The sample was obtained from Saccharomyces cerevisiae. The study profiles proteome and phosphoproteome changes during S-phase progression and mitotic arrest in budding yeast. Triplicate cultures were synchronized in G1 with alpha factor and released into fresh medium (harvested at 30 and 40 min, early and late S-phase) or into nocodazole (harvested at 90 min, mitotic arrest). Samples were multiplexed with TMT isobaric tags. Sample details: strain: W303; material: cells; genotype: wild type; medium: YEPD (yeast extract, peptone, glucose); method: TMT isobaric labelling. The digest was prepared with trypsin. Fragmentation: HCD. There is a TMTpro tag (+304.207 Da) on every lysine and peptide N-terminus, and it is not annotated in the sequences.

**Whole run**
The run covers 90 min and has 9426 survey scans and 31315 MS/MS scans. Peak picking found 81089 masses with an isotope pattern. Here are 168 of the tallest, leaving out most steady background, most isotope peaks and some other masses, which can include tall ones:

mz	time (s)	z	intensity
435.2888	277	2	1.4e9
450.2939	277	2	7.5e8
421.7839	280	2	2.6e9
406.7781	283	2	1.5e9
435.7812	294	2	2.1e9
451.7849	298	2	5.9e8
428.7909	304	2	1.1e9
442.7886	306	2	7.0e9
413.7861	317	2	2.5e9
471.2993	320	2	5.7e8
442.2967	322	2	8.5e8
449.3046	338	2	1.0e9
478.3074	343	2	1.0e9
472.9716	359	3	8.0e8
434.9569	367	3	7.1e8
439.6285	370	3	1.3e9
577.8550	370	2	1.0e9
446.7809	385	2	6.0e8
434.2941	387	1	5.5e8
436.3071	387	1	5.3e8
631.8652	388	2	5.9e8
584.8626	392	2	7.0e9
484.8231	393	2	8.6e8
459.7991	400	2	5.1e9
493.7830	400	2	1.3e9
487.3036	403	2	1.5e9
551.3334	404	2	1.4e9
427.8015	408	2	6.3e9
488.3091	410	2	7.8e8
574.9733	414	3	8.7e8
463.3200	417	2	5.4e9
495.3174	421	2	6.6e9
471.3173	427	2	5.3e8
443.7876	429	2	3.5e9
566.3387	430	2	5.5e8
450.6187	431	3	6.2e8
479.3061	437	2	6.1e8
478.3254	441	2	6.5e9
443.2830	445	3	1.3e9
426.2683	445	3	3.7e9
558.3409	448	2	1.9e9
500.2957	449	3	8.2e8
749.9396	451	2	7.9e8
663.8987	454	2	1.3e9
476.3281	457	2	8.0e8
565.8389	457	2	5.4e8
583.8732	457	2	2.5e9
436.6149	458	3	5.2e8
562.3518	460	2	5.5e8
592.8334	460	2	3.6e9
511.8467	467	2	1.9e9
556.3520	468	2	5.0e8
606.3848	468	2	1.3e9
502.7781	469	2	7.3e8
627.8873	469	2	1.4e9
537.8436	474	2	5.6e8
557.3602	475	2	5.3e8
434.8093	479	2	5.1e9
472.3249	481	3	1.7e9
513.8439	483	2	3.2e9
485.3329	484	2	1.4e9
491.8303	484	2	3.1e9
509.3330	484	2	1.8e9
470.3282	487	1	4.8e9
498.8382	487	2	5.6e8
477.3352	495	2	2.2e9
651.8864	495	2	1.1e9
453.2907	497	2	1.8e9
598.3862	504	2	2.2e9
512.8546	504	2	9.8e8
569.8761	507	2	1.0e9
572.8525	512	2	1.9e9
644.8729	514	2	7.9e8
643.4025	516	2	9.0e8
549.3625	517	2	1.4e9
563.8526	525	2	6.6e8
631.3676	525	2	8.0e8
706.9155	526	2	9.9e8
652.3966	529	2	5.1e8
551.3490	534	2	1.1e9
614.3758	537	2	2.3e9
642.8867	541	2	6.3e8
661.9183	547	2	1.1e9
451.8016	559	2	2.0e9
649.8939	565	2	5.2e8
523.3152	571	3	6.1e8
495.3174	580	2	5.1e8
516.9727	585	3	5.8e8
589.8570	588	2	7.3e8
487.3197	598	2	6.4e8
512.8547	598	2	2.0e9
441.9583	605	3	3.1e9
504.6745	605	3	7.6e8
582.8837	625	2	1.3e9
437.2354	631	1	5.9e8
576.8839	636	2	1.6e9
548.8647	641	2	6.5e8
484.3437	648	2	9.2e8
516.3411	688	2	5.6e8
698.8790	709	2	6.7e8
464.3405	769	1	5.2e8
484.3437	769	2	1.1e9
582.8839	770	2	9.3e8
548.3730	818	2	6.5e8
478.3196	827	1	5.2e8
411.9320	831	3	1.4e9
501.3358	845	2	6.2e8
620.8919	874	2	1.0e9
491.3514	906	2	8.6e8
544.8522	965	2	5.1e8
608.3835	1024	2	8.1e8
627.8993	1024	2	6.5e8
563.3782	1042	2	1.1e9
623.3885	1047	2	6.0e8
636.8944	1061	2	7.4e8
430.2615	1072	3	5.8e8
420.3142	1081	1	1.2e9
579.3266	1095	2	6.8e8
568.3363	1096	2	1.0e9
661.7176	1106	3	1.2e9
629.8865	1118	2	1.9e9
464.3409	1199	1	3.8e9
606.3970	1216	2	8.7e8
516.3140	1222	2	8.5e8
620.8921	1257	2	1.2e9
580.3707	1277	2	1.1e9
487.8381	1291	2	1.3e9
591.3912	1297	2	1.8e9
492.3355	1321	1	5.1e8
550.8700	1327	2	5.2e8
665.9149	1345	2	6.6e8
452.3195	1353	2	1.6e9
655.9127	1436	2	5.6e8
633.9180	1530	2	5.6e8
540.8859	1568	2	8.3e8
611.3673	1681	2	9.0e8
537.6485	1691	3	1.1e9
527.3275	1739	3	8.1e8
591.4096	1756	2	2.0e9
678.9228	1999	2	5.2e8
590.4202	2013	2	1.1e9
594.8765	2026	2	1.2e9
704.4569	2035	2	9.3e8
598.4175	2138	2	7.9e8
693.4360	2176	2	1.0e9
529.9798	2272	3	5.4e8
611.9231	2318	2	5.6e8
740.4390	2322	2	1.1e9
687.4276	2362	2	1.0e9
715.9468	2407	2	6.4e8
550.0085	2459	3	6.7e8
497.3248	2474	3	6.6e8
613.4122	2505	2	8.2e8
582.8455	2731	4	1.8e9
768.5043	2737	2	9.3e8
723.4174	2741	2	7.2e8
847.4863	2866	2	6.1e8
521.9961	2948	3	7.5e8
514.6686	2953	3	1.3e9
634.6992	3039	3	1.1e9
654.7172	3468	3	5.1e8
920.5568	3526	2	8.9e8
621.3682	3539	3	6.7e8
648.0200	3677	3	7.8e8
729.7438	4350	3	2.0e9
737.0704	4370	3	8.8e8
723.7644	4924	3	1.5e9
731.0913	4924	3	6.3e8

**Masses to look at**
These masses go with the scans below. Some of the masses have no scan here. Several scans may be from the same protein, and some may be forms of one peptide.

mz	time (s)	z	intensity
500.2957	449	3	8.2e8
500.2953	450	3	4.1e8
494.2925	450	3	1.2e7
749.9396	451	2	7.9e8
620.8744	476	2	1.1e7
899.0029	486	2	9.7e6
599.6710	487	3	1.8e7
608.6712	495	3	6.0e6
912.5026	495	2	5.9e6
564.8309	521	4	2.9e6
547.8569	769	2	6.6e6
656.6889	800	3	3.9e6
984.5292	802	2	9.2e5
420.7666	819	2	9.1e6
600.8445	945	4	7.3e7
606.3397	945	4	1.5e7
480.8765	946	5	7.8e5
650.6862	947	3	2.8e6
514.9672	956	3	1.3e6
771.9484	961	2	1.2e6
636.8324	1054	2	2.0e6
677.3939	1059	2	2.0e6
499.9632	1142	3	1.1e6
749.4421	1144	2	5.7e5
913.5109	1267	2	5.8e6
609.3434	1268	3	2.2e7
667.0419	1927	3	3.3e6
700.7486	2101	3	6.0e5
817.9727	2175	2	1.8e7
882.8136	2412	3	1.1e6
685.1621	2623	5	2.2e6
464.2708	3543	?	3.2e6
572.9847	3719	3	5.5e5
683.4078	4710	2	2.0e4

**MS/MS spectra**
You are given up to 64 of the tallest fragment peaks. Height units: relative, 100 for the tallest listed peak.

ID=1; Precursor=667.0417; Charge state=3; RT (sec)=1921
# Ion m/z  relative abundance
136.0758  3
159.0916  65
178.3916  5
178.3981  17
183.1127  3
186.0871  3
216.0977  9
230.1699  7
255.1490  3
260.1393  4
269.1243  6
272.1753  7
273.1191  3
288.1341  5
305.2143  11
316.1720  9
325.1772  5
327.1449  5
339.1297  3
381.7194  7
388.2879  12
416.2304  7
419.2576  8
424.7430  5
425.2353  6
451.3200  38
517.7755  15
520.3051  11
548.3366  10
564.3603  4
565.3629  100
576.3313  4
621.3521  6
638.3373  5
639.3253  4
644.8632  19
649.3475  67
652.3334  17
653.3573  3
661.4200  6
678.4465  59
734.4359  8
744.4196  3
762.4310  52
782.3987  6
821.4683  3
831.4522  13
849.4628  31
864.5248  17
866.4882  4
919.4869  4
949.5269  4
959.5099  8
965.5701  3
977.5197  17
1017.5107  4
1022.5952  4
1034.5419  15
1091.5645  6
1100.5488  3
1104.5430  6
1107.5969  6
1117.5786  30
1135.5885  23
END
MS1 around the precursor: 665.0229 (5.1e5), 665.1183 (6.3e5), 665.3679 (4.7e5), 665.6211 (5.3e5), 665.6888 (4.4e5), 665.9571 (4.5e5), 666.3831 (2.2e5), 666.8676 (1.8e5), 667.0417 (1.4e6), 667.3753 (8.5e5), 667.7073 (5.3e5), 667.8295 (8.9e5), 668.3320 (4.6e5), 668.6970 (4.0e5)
Ion assignments:
451.3200  y1
565.3629  y2
678.4465  y3
864.5248  y4
965.5701  y5
1022.5952  y6
419.2576  b1
520.3051  b2
649.3475  b3
762.4310  b4
849.4628  b5
977.5197  b6
1034.5419  b7
1135.5885  b8
548.3366  y2-NH3
661.4200  y3-NH3
744.4196  b4-H2O
831.4522  b5-H2O
959.5099  b6-H2O
1017.5107  b7-NH3
1117.5786  b8-H2O
621.3521  a3
734.4359  a4
821.4683  a5
949.5269  a6
1107.5969  a8
186.0871  QG internal
216.0977  SQ internal
260.1393  TW-CO internal
273.1191  SQG internal
288.1341  TW internal
159.0916  imm. W
305.2143  tag ion
Ranked matches:
- NTELSQGTWLNK, 0.99
Source protein: Regulation of enolase protein 1 (REE1, P40893)

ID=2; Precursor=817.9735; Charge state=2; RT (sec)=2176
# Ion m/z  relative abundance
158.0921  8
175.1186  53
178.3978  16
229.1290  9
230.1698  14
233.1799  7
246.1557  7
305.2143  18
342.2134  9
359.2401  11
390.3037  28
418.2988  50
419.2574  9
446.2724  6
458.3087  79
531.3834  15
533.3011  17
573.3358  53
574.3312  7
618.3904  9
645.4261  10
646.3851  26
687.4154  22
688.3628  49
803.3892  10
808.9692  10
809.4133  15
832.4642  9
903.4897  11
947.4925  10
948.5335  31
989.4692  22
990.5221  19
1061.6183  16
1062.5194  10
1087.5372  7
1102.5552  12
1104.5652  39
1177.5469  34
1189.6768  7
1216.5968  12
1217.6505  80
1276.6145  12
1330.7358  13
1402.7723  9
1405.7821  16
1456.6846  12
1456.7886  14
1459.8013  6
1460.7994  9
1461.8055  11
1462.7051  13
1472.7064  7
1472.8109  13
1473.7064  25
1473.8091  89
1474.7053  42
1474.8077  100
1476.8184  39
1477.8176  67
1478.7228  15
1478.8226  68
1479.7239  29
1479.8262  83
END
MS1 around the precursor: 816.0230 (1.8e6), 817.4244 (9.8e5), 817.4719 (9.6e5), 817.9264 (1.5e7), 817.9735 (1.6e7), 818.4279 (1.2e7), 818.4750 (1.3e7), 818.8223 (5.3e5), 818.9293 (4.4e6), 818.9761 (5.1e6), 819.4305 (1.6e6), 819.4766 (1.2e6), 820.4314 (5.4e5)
Ion assignments:
175.1186  y1
990.5221  y9
1104.5652  y10
1217.6505  y11
418.2988  b1
531.3834  b2
645.4261  b3
158.0921  y1-NH3
1087.5372  y10-NH3
390.3037  a1
808.9692  parent-H2O^2
305.2143  tag ion
Ranked matches:
- LLNISIQGSTER, 0.80
- another sequence or form, 0.20
Source protein: Glucose transport transcription regulator RGT1 (RGT1, P32862), if the peptide is right

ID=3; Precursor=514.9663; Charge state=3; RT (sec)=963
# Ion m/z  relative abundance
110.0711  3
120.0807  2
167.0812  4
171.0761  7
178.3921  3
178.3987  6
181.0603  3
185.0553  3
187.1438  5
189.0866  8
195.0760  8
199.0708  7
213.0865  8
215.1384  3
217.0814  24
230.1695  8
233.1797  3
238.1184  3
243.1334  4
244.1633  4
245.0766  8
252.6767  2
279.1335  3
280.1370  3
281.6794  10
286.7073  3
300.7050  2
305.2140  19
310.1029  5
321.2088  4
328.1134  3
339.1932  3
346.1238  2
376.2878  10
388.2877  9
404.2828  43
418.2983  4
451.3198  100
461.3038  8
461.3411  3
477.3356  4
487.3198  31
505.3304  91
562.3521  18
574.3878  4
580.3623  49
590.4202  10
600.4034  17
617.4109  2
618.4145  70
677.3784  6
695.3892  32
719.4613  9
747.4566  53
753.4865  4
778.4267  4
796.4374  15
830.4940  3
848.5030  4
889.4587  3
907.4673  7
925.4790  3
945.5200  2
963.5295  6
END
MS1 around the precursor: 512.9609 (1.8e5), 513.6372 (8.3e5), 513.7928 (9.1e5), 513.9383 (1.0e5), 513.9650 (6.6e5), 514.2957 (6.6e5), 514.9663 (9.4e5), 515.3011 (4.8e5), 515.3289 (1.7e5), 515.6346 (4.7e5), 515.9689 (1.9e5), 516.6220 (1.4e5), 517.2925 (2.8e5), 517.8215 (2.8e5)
Ion assignments:
451.3198  y1
580.3623  y2
695.3892  y3
796.4374  y4
925.4790  y5
404.2828  b1
505.3304  b2
618.4145  b3
747.4566  b4
848.5030  b5
963.5295  b6
562.3521  y2-H2O
281.6794  y2-H2O^2
677.3784  y3-H2O
339.1932  y3-H2O^2
778.4267  y4-H2O
907.4673  y5-H2O
487.3198  b2-H2O
600.4034  b3-H2O
830.4940  b5-H2O
945.5200  b6-H2O
376.2878  a1
477.3356  a2
590.4202  a3
719.4613  a4
187.1438  TL-CO internal
189.0866  TD-CO internal
199.0708  TD-H2O internal
215.1384  TL internal
217.0814  TD internal
243.1334  LE internal
245.0766  DE internal
328.1134  ETD-H2O internal
346.1238  ETD internal
305.2140  tag ion
Ranked matches:
- VTLETDEK, 0.99
Source protein: Regulation of enolase protein 1 (REE1, P40893)

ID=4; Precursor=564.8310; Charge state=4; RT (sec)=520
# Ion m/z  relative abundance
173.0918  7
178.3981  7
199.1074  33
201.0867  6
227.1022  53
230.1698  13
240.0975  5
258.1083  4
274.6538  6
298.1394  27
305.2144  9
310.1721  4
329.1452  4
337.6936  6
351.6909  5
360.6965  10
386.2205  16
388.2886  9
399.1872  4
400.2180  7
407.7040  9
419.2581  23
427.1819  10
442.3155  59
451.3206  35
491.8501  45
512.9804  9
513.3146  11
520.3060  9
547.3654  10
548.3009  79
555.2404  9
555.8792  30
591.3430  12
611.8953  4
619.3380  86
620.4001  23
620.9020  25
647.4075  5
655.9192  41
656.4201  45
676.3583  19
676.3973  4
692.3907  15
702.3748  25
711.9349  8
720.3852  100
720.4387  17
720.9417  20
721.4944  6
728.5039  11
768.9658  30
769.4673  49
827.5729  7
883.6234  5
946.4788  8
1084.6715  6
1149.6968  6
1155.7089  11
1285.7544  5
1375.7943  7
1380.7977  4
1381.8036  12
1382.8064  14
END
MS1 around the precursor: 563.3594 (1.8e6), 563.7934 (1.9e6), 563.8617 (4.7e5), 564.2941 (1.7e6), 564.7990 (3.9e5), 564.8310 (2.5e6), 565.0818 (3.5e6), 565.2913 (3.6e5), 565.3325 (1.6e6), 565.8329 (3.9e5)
Ion assignments:
451.3206  y1
883.6234  y2
442.3155  y2^2
491.8501  y3^2
555.8792  y4^2
620.4001  y5^2
655.9192  y6^2
720.4387  y7^2
768.9658  y8^2
512.9804  y8^3
419.2581  b1
548.3009  b2
619.3380  b3
720.3852  b4
946.4788  b6
547.3654  y4-NH3^2
647.4075  y6-NH3^2
702.3748  b4-H2O
520.3060  a2
591.3430  a3
692.3907  a4
173.0918  AT internal
199.1074  TP internal
201.0867  EA internal
227.1022  PE internal
240.0975  EQ-H2O internal
258.1083  EQ internal
298.1394  PEA internal
329.1452  AEQ internal
399.1872  EATP internal
427.1819  PEAE internal
555.2404  PEAEQ internal
305.2144  tag ion
513.3146  y8^3 iso1
620.9020  y5^2 iso1
656.4201  y6^2 iso1
720.9417  y7^2 iso1
769.4673  y8^2 iso1
Ranked matches:
- NEATPEAEQVKK, 0.99
Source protein: Protein ZEO1 (ZEO1, Q08245)

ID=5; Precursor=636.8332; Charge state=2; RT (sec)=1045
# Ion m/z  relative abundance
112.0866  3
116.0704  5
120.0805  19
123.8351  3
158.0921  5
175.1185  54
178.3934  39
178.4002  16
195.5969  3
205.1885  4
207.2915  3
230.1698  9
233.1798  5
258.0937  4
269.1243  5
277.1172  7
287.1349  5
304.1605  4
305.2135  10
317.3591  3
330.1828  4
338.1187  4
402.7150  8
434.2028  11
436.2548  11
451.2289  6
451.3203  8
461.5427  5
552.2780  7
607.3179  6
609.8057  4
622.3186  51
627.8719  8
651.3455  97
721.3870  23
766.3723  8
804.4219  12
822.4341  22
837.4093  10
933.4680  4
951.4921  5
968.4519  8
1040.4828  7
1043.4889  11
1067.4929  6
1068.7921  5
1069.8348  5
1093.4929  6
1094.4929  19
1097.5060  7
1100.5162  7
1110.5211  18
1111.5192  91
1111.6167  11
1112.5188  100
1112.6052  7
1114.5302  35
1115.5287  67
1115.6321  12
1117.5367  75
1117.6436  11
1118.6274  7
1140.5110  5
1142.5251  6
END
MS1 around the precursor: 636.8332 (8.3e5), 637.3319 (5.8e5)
Ion assignments:
175.1185  y1
304.1605  y2
451.2289  y3
552.2780  y4
651.3455  y5
766.3723  y6
837.4093  y7
436.2548  b1
622.3186  b3
721.3870  b4
822.4341  b5
158.0921  y1-NH3
287.1349  y2-NH3
434.2028  y3-NH3
804.4219  b5-H2O
951.4921  b6-H2O
112.0866  imm. R-NH3
120.0805  imm. F
305.2135  tag ion
Ranked matches:
- MADVTFER, 0.99
Source protein: Vacuolar protein 8 (VAC8, P39968)

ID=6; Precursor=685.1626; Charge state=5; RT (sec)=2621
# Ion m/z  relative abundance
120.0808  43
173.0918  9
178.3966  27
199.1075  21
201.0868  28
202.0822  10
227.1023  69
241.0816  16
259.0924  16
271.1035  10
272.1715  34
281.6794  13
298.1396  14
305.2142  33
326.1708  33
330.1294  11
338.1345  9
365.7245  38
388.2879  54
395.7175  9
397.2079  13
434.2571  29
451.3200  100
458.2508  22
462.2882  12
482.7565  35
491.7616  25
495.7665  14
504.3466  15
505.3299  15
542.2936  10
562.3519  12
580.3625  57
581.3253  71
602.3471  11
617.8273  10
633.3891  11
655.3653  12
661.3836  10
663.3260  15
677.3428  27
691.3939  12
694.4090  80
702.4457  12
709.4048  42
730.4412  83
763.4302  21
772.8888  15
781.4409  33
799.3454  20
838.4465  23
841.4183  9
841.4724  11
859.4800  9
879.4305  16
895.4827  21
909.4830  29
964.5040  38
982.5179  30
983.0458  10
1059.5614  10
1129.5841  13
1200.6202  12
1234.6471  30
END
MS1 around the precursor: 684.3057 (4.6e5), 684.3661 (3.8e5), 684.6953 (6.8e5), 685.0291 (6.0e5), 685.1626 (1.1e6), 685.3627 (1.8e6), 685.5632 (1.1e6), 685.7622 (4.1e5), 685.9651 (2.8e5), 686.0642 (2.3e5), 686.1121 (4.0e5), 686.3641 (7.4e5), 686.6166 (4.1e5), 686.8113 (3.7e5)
Ion assignments:
451.3200  y1
580.3625  y2
709.4048  y3
838.4465  y4
909.4830  y5
1234.6471  y8
617.8273  y8^2
655.3653  y12^3
434.2571  b1
581.3253  b2
694.4090  b3
781.4409  b4
895.4827  b5
982.5179  b6
1129.5841  b7
1200.6202  b8
562.3519  y2-H2O
281.6794  y2-H2O^2
691.3939  y3-H2O
763.4302  b4-H2O
964.5040  b6-H2O
173.0918  AE-CO internal
199.1075  EP-CO internal
201.0868  AE internal
202.0822  SN internal
227.1023  EP internal
241.0816  EE-H2O internal
259.0924  EE internal
298.1396  PEA internal
326.1708  PEV internal
330.1294  AEE internal
397.2079  PEVA internal
504.3466  AK internal
633.3891  EAK internal
730.4412  PEAK internal
120.0808  imm. F
305.2142  tag ion
Ranked matches:
- EFLSNSFAEEPEAKPEVAEEEK, 0.99
Source protein: Protein GVP36 (GVP36, P40531)

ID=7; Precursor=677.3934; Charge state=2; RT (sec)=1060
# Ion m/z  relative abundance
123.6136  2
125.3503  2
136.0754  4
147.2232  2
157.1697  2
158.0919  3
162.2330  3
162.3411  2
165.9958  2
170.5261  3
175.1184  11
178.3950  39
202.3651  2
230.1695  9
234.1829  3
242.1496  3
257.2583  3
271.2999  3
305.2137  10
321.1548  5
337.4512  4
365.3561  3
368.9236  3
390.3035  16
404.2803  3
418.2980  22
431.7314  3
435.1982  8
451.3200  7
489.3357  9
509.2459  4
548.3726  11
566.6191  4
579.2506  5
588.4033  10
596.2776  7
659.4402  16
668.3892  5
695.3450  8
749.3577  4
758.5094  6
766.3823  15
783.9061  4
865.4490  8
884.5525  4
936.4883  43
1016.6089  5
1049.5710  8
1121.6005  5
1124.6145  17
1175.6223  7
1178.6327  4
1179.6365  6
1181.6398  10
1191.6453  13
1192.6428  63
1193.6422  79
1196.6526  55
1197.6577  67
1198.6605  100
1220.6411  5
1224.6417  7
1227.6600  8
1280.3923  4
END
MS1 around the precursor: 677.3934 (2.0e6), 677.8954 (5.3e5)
Ion assignments:
175.1184  y1
509.2459  y5
596.2776  y6
695.3450  y7
766.3823  y8
865.4490  y9
936.4883  y10
418.2980  b1
489.3357  b2
588.4033  b3
659.4402  b4
758.5094  b5
1016.6089  b9
158.0919  y1-NH3
321.1548  y2-NH3
435.1982  y4-NH3
579.2506  y6-NH3
749.3577  y8-NH3
884.5525  b7-H2O
390.3035  a1
668.3892  parent-H2O^2
242.1496  AVA internal
136.0754  imm. Y
305.2137  tag ion
Ranked matches:
- IAVAVSGGGYR, 0.99
Source protein: Lysophospholipase 3 (PLB3, Q08108)

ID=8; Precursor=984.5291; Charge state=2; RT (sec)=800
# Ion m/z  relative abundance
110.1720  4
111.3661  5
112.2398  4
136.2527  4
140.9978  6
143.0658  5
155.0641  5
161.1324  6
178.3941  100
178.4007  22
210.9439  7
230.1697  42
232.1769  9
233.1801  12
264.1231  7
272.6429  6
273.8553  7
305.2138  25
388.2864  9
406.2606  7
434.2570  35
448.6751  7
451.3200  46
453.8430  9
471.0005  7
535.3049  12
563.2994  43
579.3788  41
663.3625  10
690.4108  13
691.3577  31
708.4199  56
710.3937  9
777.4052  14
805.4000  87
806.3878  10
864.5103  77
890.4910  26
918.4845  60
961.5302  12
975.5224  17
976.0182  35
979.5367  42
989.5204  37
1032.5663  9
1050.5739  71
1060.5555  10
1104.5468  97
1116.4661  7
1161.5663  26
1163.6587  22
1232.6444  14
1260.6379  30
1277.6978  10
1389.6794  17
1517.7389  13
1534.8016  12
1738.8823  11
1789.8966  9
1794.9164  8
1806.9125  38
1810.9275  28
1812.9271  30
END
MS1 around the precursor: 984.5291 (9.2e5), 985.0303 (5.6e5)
Ion assignments:
451.3200  y1
579.3788  y2
708.4199  y3
864.5103  y5
979.5367  y6
1050.5739  y7
1163.6587  y8
1277.6978  y9
1534.8016  y11
434.2570  b1
563.2994  b2
691.3577  b3
805.4000  b4
918.4845  b5
989.5204  b6
1104.5468  b7
1161.5663  b8
1260.6379  b9
1389.6794  b10
1517.7389  b11
690.4108  y3-H2O
961.5302  y6-H2O
1032.5663  y7-H2O
406.2606  a1
535.3049  a2
663.3625  a3
777.4052  a4
890.4910  a5
1232.6444  a9
975.5224  parent-H2O^2
976.0182  parent-NH3^2
305.2138  tag ion
Ranked matches:
- EEQNIADGVEQK, 0.99
Source protein: Protein ZEO1 (ZEO1, Q08245)

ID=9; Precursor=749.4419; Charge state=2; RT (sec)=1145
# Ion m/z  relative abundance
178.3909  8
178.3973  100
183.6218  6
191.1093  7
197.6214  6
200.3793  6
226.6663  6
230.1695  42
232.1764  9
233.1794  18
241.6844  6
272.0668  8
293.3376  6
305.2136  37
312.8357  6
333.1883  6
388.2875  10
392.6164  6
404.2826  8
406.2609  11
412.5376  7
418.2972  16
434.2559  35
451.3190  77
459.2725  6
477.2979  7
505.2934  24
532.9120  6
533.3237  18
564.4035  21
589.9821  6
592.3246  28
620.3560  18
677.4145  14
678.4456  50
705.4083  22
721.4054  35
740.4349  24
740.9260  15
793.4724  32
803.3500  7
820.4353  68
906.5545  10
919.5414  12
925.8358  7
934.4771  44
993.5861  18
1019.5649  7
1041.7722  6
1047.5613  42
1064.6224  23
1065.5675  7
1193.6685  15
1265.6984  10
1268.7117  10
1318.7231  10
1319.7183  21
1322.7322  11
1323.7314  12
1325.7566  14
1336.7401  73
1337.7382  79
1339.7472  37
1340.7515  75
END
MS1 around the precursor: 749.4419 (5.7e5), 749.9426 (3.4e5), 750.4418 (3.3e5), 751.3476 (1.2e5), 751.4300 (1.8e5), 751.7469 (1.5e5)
Ion assignments:
451.3190  y1
564.4035  y2
678.4456  y3
793.4724  y4
906.5545  y5
993.5861  y6
1064.6224  y7
434.2559  b1
505.2934  b2
592.3246  b3
705.4083  b4
820.4353  b5
934.4771  b6
1047.5613  b7
406.2609  a1
477.2979  a2
677.4145  a4
1019.5649  a7
740.4349  parent-H2O^2
740.9260  parent-NH3^2
305.2136  tag ion
Ranked matches:
- EASIDNLK, 0.99
Source protein: Protein ZEO1 (ZEO1, Q08245)

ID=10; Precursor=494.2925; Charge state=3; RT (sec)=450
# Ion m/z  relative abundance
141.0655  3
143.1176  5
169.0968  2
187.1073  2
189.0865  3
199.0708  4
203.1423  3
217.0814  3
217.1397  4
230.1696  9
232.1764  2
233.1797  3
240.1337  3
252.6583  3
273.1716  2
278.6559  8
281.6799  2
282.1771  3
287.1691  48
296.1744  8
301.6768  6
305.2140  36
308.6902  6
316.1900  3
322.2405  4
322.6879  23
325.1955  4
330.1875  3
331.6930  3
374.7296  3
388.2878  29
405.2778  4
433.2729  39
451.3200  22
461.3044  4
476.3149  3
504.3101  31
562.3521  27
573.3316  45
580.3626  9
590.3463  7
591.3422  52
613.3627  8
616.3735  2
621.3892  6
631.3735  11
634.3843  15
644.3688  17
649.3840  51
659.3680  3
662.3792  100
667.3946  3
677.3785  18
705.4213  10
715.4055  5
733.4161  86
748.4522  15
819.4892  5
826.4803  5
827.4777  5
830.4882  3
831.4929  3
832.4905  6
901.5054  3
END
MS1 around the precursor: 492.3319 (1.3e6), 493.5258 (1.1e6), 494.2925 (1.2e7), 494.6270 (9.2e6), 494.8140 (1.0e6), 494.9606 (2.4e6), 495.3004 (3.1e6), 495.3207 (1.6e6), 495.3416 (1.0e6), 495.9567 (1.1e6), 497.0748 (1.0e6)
Ion assignments:
451.3200  y1
580.3626  y2
649.3840  y3
325.1955  y3^2
748.4522  y4
374.7296  y4^2
819.4892  y5
433.2729  b1
504.3101  b2
591.3422  b3
662.3792  b4
733.4161  b5
832.4905  b6
901.5054  b7
562.3521  y2-H2O
281.6799  y2-H2O^2
631.3735  y3-H2O
316.1900  y3-H2O^2
573.3316  b3-H2O
644.3688  b4-H2O
715.4055  b5-H2O
405.2778  a1
476.3149  a2
634.3843  a4
705.4213  a5
169.0968  VS(-h2o) internal
199.0708  S(-h2o)E internal
240.1337  AVS(-h2o) internal
305.2140  tag ion
Ranked matches:
- QASAAVS(-h2o)EK, 0.80
- QASAAVSE(-h2o)K, 0.10
These differ only in where the modification sits.
Source protein: Protein ZEO1 (ZEO1, Q08245)

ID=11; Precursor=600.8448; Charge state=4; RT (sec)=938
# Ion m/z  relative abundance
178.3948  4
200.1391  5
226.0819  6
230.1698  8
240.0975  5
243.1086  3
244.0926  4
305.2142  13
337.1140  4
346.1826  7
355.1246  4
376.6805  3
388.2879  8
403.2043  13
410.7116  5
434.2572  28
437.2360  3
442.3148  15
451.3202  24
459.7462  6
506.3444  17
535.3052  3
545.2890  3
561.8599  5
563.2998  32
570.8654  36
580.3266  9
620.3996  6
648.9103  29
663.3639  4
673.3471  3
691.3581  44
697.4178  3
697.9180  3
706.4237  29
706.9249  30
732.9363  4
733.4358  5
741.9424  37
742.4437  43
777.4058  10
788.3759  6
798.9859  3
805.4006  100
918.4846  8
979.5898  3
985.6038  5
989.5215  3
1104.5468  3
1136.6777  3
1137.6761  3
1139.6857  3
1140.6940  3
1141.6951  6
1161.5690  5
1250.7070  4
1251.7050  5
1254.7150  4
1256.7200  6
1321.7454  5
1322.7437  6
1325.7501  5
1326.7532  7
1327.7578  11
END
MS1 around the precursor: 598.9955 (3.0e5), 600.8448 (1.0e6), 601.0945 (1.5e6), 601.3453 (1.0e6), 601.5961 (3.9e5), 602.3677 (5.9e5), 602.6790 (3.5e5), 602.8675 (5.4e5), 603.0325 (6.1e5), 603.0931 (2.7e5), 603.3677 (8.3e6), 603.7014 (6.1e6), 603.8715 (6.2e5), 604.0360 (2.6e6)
Compared with scan 8, the neutral mass is about 432.31 Da heavier. The peaks in common include scan 8's b2, b3, b4, b5, b6, b7, b8 and y1.
Ion assignments:
451.3202  y1
442.3148  y2^2
506.3444  y3^2
570.8654  y4^2
620.3996  y5^2
648.9103  y6^2
706.4237  y7^2
741.9424  y8^2
434.2572  b1
563.2998  b2
691.3581  b3
805.4006  b4
918.4846  b5
989.5215  b6
1104.5468  b7
1161.5690  b8
561.8599  y4-H2O^2
697.4178  y7-H2O^2
732.9363  y8-H2O^2
733.4358  y8-NH3^2
545.2890  b2-H2O
673.3471  b3-H2O
788.3759  b4-NH3
535.3052  a2
663.3639  a3
777.4058  a4
243.1086  QN internal
244.0926  ADG internal
305.2142  tag ion
697.9180  y7-H2O^2 iso1
706.9249  y7^2 iso1
742.4437  y8^2 iso1
Ranked matches:
- EEQNIADGVEQKK, 0.99
Source protein: Protein ZEO1 (ZEO1, Q08245)

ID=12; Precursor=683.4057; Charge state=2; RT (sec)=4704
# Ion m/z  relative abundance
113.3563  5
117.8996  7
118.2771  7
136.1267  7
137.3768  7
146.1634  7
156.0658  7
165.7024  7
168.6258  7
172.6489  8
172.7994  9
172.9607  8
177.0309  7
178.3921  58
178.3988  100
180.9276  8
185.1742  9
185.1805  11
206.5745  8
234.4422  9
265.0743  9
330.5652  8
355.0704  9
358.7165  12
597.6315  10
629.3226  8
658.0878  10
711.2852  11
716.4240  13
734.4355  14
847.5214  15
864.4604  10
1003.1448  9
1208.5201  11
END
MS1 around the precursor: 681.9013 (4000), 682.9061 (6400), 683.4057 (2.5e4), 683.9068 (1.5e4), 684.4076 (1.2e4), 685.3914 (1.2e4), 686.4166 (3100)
Ion assignments: -
Ranked matches: no reliable match

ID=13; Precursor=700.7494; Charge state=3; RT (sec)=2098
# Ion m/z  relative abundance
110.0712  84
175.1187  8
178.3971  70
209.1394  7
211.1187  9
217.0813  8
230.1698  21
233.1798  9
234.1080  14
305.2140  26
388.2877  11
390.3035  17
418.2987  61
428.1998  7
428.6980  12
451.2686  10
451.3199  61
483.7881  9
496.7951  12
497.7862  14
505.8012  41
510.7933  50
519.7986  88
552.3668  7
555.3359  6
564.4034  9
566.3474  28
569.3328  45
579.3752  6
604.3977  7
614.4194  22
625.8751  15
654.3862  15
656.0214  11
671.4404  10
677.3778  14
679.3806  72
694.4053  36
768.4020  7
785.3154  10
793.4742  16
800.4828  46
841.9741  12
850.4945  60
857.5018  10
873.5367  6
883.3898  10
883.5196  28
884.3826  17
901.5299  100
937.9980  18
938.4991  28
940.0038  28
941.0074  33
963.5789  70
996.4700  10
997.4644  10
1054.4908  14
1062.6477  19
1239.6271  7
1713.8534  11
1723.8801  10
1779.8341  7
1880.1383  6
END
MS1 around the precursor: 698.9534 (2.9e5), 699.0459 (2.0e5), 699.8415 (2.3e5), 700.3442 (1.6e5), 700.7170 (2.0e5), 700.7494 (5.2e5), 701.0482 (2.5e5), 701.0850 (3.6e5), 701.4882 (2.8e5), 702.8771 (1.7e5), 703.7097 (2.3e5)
Ion assignments:
451.3199  y1
566.3474  y2
694.4053  y3
793.4742  y4
850.4945  y5
963.5789  y6
1062.6477  y7
841.9741  y13^2
418.2987  b1
614.4194  b3
671.4404  b4
800.4828  b5
901.5299  b6
519.7986  b7^2
569.3328  b8^2
625.8751  b9^2
654.3862  b10^2
677.3778  y3-NH3
883.5196  b6-H2O
510.7933  b7-H2O^2
390.3035  a1
873.5367  a6
451.2686  THVL internal
110.0712  imm. H
305.2140  tag ion
Ranked matches:
- LPVGETHVLGVQDK, 0.99
Source protein: Transcription initiation factor TFIID subunit 1 (TAF1, P46677)

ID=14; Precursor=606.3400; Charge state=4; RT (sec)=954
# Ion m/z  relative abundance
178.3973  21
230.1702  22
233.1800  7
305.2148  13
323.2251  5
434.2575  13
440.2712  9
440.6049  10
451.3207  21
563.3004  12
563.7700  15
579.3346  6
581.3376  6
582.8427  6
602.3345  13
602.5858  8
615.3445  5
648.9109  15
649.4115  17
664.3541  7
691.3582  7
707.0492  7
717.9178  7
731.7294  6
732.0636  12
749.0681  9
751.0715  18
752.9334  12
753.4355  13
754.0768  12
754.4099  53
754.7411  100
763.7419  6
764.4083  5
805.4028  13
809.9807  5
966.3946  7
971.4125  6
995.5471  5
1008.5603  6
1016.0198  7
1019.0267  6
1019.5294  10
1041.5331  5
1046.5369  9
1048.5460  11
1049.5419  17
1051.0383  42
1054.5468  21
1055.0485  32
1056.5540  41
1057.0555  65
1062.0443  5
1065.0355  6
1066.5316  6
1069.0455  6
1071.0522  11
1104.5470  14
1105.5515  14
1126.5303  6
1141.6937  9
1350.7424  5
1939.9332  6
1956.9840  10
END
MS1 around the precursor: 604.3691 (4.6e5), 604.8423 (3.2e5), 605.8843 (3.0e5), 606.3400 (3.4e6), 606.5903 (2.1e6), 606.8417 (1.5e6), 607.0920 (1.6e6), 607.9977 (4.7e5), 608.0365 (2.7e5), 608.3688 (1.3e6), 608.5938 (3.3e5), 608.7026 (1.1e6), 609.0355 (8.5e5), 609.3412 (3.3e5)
Ion assignments:
451.3207  y1
648.9109  y6^2
752.9334  y8^2
434.2575  b1
563.3004  b2
691.3582  b3
805.4028  b4
1126.5303  b7
305.2148  tag ion
649.4115  y6^2 iso1
753.4355  y8^2 iso1
Ranked matches:
- EEQNIADGVEQKK and a sodium ion in place of a proton (+21.982 Da), position not fixed by the fragments, 0.40
- another sequence or form, 0.60
Source protein: Protein ZEO1 (ZEO1, Q08245), if the peptide is right

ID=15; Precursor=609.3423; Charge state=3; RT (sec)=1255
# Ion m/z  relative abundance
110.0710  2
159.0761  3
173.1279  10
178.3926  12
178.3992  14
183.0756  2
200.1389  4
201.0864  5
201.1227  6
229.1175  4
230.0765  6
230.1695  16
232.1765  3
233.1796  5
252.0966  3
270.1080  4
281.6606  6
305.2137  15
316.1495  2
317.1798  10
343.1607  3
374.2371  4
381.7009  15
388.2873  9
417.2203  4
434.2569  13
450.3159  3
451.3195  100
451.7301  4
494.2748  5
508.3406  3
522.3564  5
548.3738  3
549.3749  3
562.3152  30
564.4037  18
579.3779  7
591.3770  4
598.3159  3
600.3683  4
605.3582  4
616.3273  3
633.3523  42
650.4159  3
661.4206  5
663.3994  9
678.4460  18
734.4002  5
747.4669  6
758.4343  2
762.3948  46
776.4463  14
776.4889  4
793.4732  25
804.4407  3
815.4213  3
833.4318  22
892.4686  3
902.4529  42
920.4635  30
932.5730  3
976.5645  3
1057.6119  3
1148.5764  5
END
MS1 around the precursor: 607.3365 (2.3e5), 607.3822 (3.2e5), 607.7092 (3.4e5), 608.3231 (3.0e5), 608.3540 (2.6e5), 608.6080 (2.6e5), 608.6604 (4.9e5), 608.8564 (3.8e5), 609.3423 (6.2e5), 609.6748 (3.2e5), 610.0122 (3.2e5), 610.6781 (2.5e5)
Against scan 9, this peptide measures about 328.14 Da heavier. Shared peaks include scan 9's b1, y1, y2, y3 and y4. Shifted by that mass: scan 9's b2 to 833.4318 (b5 here), b3 to 920.4635 (b6 here), b5 to 1148.5764 (b8 here).
Ion assignments:
451.3195  y1
564.4037  y2
678.4460  y3
793.4732  y4
434.2569  b1
562.3152  b2
633.3523  b3
762.3948  b4
833.4318  b5
920.4635  b6
1148.5764  b8
661.4206  y3-NH3
776.4463  y4-NH3
976.5645  y6-NH3
616.3273  b3-NH3
815.4213  b5-H2O
902.4529  b6-H2O
605.3582  a3
734.4002  a4
892.4686  a6
159.0761  AS internal
173.1279  SI-CO internal
183.0756  AE-H2O internal
201.0864  AE internal
201.1227  SI internal
229.1175  ID internal
230.0765  DN internal
316.1495  SID internal
343.1607  IDN internal
305.2137  tag ion
Ranked matches:
- EQAEASIDNLK, 0.99
Source protein: Protein ZEO1 (ZEO1, Q08245)

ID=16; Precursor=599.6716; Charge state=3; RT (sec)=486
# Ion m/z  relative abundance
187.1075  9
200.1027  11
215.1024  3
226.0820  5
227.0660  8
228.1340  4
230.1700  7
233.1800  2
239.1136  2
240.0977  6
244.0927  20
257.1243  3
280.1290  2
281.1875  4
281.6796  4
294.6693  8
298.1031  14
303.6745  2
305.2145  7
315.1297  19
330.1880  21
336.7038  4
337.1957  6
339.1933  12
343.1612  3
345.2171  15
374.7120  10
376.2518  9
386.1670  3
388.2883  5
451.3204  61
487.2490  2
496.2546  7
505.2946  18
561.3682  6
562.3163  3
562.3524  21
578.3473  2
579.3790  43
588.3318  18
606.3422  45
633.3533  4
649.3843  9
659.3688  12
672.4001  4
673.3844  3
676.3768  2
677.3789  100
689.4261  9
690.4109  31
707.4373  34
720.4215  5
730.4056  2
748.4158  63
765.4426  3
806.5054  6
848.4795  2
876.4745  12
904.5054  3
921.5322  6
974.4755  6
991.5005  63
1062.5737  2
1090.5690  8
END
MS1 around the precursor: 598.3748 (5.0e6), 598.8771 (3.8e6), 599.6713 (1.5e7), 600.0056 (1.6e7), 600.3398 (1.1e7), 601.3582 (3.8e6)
Ion assignments:
451.3204  y1
579.3790  y2
707.4373  y3
806.5054  y4
921.5322  y5
376.2518  b1
505.2946  b2
606.3422  b3
677.3789  b4
748.4158  b5
876.4745  b6
991.5005  b7
1090.5690  b8
561.3682  y2-H2O
562.3524  y2-NH3
281.6796  y2-NH3^2
689.4261  y3-H2O
690.4109  y3-NH3
904.5054  y5-NH3
588.3318  b3-H2O
659.3688  b4-H2O
730.4056  b5-H2O
974.4755  b7-NH3
578.3473  a3
649.3843  a4
720.4215  a5
848.4795  a6
1062.5737  a8
187.1075  DV-CO internal
200.1027  AQ internal
215.1024  DV internal
228.1340  VQ internal
244.0927  QD internal
257.1243  QQ internal
315.1297  AQD internal
343.1612  QDV internal
386.1670  AAQD internal
305.2145  tag ion
Ranked matches:
- AETAAQDVQQK, 0.99
Source protein: Protein ZEO1 (ZEO1, Q08245)

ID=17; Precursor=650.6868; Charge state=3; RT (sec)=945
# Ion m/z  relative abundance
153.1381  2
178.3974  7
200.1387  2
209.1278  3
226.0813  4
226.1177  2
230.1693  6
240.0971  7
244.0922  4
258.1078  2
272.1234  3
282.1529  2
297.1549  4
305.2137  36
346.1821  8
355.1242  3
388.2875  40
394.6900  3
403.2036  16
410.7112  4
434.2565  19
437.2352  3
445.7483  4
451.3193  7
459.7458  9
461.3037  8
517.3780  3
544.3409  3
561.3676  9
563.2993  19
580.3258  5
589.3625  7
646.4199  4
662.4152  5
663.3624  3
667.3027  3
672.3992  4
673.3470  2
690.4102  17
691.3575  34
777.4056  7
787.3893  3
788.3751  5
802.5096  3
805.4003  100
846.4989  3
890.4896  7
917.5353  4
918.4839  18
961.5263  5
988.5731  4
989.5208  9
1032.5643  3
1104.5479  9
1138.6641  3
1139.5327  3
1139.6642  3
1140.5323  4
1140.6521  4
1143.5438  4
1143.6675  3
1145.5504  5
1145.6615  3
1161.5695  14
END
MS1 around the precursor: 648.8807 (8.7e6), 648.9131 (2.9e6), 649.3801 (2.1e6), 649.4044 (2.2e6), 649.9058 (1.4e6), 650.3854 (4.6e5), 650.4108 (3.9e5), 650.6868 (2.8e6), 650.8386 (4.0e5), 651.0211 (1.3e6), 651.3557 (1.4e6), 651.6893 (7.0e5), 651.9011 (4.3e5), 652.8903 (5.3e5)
Ion assignments: -
Ranked matches: no peptide assigned

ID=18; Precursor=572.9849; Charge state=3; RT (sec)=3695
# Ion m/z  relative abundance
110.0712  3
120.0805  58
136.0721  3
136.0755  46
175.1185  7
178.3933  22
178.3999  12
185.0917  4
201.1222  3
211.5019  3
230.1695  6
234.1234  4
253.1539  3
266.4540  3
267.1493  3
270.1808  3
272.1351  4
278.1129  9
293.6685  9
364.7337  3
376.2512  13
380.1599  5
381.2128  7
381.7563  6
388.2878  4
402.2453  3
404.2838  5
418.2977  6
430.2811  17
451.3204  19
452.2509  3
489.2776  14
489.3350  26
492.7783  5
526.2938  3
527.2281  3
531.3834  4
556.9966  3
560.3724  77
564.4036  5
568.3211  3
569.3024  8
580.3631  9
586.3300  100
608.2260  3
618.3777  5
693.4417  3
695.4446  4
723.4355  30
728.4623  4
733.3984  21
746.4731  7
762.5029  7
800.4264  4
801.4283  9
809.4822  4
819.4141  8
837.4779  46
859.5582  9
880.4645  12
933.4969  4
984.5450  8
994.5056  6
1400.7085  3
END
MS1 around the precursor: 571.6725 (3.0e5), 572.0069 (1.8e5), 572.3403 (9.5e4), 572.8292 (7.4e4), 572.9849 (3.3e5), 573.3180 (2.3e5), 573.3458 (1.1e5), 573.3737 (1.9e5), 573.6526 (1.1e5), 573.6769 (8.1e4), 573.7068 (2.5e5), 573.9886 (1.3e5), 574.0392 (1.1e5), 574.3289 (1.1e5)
Ion assignments:
175.1185  y1
402.2453  y3
489.2776  y4
586.3300  y5
293.6685  y5^2
733.3984  y6
880.4645  y7
994.5056  y8
376.2512  b1
489.3350  b2
560.3724  b3
723.4355  b4
837.4779  b5
984.5450  b6
272.1351  y2-NH3
568.3211  y5-H2O
569.3024  y5-NH3
695.4446  a4
809.4822  a5
185.0917  PS internal
201.1222  SL internal
278.1129  YN internal
120.0805  imm. F
136.0755  imm. Y
Ranked matches:
- ALAYNFFPSLNR, 0.99
Source protein: Lysophospholipase 3 (PLB3, Q08108)

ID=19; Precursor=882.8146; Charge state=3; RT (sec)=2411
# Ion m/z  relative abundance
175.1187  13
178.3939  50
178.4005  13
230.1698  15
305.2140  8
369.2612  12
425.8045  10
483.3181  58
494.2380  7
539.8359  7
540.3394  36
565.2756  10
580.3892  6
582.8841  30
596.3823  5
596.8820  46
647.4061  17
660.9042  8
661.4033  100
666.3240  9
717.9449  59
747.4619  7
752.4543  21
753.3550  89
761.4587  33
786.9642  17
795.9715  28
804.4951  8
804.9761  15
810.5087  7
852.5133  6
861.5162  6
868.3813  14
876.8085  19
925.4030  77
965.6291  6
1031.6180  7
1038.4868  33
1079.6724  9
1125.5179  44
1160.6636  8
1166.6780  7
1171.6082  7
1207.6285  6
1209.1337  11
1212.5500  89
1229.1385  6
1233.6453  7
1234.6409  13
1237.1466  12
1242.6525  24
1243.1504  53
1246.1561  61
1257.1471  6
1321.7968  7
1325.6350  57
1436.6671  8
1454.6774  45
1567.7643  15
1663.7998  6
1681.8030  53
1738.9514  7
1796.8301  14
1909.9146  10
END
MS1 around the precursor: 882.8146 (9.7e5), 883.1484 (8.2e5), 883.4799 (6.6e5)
Ion assignments:
175.1187  y1
494.2380  y4
565.2756  y5
666.3240  y6
753.3550  y7
868.3813  y8
925.4030  y9
1038.4868  y10
1125.5179  y11
1212.5500  y12
1325.6350  y13
1454.6774  y14
1567.7643  y15
1681.8030  y16
1796.8301  y17
1909.9146  y18
369.2612  b1^2
425.8045  b2^2
965.6291  b3
483.3181  b3^2
1079.6724  b4
540.3394  b4^2
596.8820  b5^2
1321.7968  b6
661.4033  b6^2
717.9449  b7^2
761.4587  b8^2
804.9761  b9^2
861.5162  b10^2
1436.6671  y14-H2O
1663.7998  y16-H2O
752.4543  b8-H2O^2
795.9715  b9-H2O^2
852.5133  b10-H2O^2
876.8085  parent-H2O^3
305.2140  tag ion
Ranked matches:
- KLDNIELSSIGDSTAMTSR, 0.99
Source protein: Monopolin complex subunit LRS4 (LRS4, Q04087)

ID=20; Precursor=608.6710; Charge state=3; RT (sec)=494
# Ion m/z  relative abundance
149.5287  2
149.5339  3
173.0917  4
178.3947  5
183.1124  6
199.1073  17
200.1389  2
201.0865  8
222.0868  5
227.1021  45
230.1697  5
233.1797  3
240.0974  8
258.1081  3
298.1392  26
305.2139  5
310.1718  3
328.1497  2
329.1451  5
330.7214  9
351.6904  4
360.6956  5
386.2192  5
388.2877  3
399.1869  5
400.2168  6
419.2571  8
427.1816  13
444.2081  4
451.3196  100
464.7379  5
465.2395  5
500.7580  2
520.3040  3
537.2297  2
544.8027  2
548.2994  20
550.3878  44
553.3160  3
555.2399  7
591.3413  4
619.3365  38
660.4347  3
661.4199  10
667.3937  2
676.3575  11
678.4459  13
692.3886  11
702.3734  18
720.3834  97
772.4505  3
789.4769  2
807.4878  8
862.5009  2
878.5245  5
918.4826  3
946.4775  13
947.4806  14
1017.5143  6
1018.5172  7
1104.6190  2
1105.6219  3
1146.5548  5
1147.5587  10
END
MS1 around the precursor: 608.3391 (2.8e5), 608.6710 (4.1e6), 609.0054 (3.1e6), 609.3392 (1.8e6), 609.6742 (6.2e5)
Compared with scan 4, this peptide measures about 432.30 Da lighter. Recurring here: scan 4's b1, b2, b3, b4, b6 and y1.
Ion assignments:
451.3196  y1
550.3878  y2
678.4459  y3
807.4878  y4
878.5245  y5
1104.6190  y7
419.2571  b1
548.2994  b2
619.3365  b3
720.3834  b4
946.4775  b6
1017.5143  b7
1146.5548  b8
660.4347  y3-H2O
661.4199  y3-NH3
789.4769  y4-H2O
702.3734  b4-H2O
520.3040  a2
591.3413  a3
692.3886  a4
918.4826  a6
173.0917  AT internal
199.1073  TP internal
201.0865  EA internal
227.1021  PE internal
240.0974  EQ-H2O internal
258.1081  EQ internal
298.1392  PEA internal
328.1497  TPE internal
329.1451  AEQ internal
399.1869  EATP internal
427.1816  PEAE internal
555.2399  PEAEQ internal
305.2139  tag ion
947.4806  b6 iso1
1018.5172  b7 iso1
1105.6219  y7 iso1
Ranked matches:
- NEATPEAEQVK, 0.99
Source protein: Protein ZEO1 (ZEO1, Q08245)

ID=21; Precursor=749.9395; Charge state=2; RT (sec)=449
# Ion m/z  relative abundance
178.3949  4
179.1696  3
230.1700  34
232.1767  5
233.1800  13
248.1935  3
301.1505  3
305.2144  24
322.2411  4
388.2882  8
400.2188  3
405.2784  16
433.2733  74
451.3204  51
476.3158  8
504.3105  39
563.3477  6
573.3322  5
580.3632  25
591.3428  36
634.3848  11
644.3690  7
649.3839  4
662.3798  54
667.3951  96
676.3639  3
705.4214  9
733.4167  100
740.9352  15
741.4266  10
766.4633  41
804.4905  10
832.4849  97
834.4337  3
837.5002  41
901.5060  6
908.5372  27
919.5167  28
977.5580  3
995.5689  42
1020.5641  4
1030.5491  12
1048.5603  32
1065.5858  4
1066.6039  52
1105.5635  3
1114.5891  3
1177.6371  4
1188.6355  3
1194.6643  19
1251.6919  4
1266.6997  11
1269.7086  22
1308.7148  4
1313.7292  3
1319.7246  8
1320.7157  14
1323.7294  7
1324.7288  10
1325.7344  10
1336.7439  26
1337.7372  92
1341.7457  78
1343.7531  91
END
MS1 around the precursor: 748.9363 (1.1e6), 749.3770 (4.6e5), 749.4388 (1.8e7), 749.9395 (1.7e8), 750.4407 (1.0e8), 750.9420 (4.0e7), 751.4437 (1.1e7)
Ion assignments:
451.3204  y1
580.3632  y2
667.3951  y3
766.4633  y4
837.5002  y5
908.5372  y6
995.5689  y7
1066.6039  y8
433.2733  b1
504.3105  b2
591.3428  b3
662.3798  b4
733.4167  b5
832.4849  b6
919.5167  b7
1048.5603  b8
649.3839  y3-H2O
977.5580  y7-H2O
573.3322  b3-H2O
644.3690  b4-H2O
901.5060  b7-H2O
1030.5491  b8-H2O
405.2784  a1
476.3158  a2
563.3477  a3
634.3848  a4
705.4214  a5
804.4905  a6
1020.5641  a8
740.9352  parent-H2O^2
741.4266  parent-NH3^2
301.1505  ASAA internal
305.2144  tag ion
Ranked matches:
- QASAAVSEK, 0.99
Source protein: Protein ZEO1 (ZEO1, Q08245)

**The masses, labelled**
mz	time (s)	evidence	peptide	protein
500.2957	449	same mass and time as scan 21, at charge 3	QASAAVSEK	ZEO1
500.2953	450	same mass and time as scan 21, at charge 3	QASAAVSEK	ZEO1
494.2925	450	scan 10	QASAAVS(-h2o)EK (site uncertain)	ZEO1
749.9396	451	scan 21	QASAAVSEK	ZEO1
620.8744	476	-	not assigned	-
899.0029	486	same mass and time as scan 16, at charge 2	AETAAQDVQQK	ZEO1
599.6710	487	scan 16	AETAAQDVQQK	ZEO1
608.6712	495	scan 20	NEATPEAEQVK	ZEO1
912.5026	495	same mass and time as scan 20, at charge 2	NEATPEAEQVK	ZEO1
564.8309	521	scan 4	NEATPEAEQVKK	ZEO1
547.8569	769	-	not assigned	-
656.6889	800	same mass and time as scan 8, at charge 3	EEQNIADGVEQK	ZEO1
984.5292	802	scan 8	EEQNIADGVEQK	ZEO1
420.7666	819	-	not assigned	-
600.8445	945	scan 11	EEQNIADGVEQKK	ZEO1
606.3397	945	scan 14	EEQNIADGVEQKK plus a sodium ion in place of a proton (+21.982 Da), site not determined (only a guess)	ZEO1, if the peptide is right
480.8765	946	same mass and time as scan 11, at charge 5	EEQNIADGVEQKK	ZEO1
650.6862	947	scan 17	not assigned	-
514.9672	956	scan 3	VTLETDEK	REE1
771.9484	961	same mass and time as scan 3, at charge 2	VTLETDEK	REE1
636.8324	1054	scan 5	MADVTFER	VAC8
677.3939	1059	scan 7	IAVAVSGGGYR	PLB3
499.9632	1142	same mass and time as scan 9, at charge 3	EASIDNLK	ZEO1
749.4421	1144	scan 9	EASIDNLK	ZEO1
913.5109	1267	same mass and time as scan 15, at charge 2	EQAEASIDNLK	ZEO1
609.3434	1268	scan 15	EQAEASIDNLK	ZEO1
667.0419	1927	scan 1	NTELSQGTWLNK	REE1
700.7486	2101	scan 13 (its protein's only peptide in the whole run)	LPVGETHVLGVQDK	TAF1 (rests on one peptide)
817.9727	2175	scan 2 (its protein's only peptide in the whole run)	LLNISIQGSTER (uncertain)	RGT1, if the peptide is right (rests on one peptide)
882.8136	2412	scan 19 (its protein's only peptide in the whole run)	KLDNIELSSIGDSTAMTSR	LRS4 (rests on one peptide)
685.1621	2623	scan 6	EFLSNSFAEEPEAKPEVAEEEK	GVP36
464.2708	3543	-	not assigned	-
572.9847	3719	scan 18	ALAYNFFPSLNR	PLB3
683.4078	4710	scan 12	not assigned	-

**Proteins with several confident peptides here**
- Scans 1 and 3: 2 peptides of Regulation of enolase protein 1 (REE1, P40893). These scans cover residues 6-17 and 28-35 of its 198 residues.
- Scans 4, 8, 9, 10, 11, 15, 16, 20 and 21: 8 peptides of Protein ZEO1 (ZEO1, Q08245). These scans cover residues 8-18, 35-70 and 83-91 of its 113 residues. Scan 14 may belong here too.
- Scans 7 and 18: 2 peptides of Lysophospholipase 3 (PLB3, Q08108). These scans cover residues 105-115 and 231-242 of its 686 residues.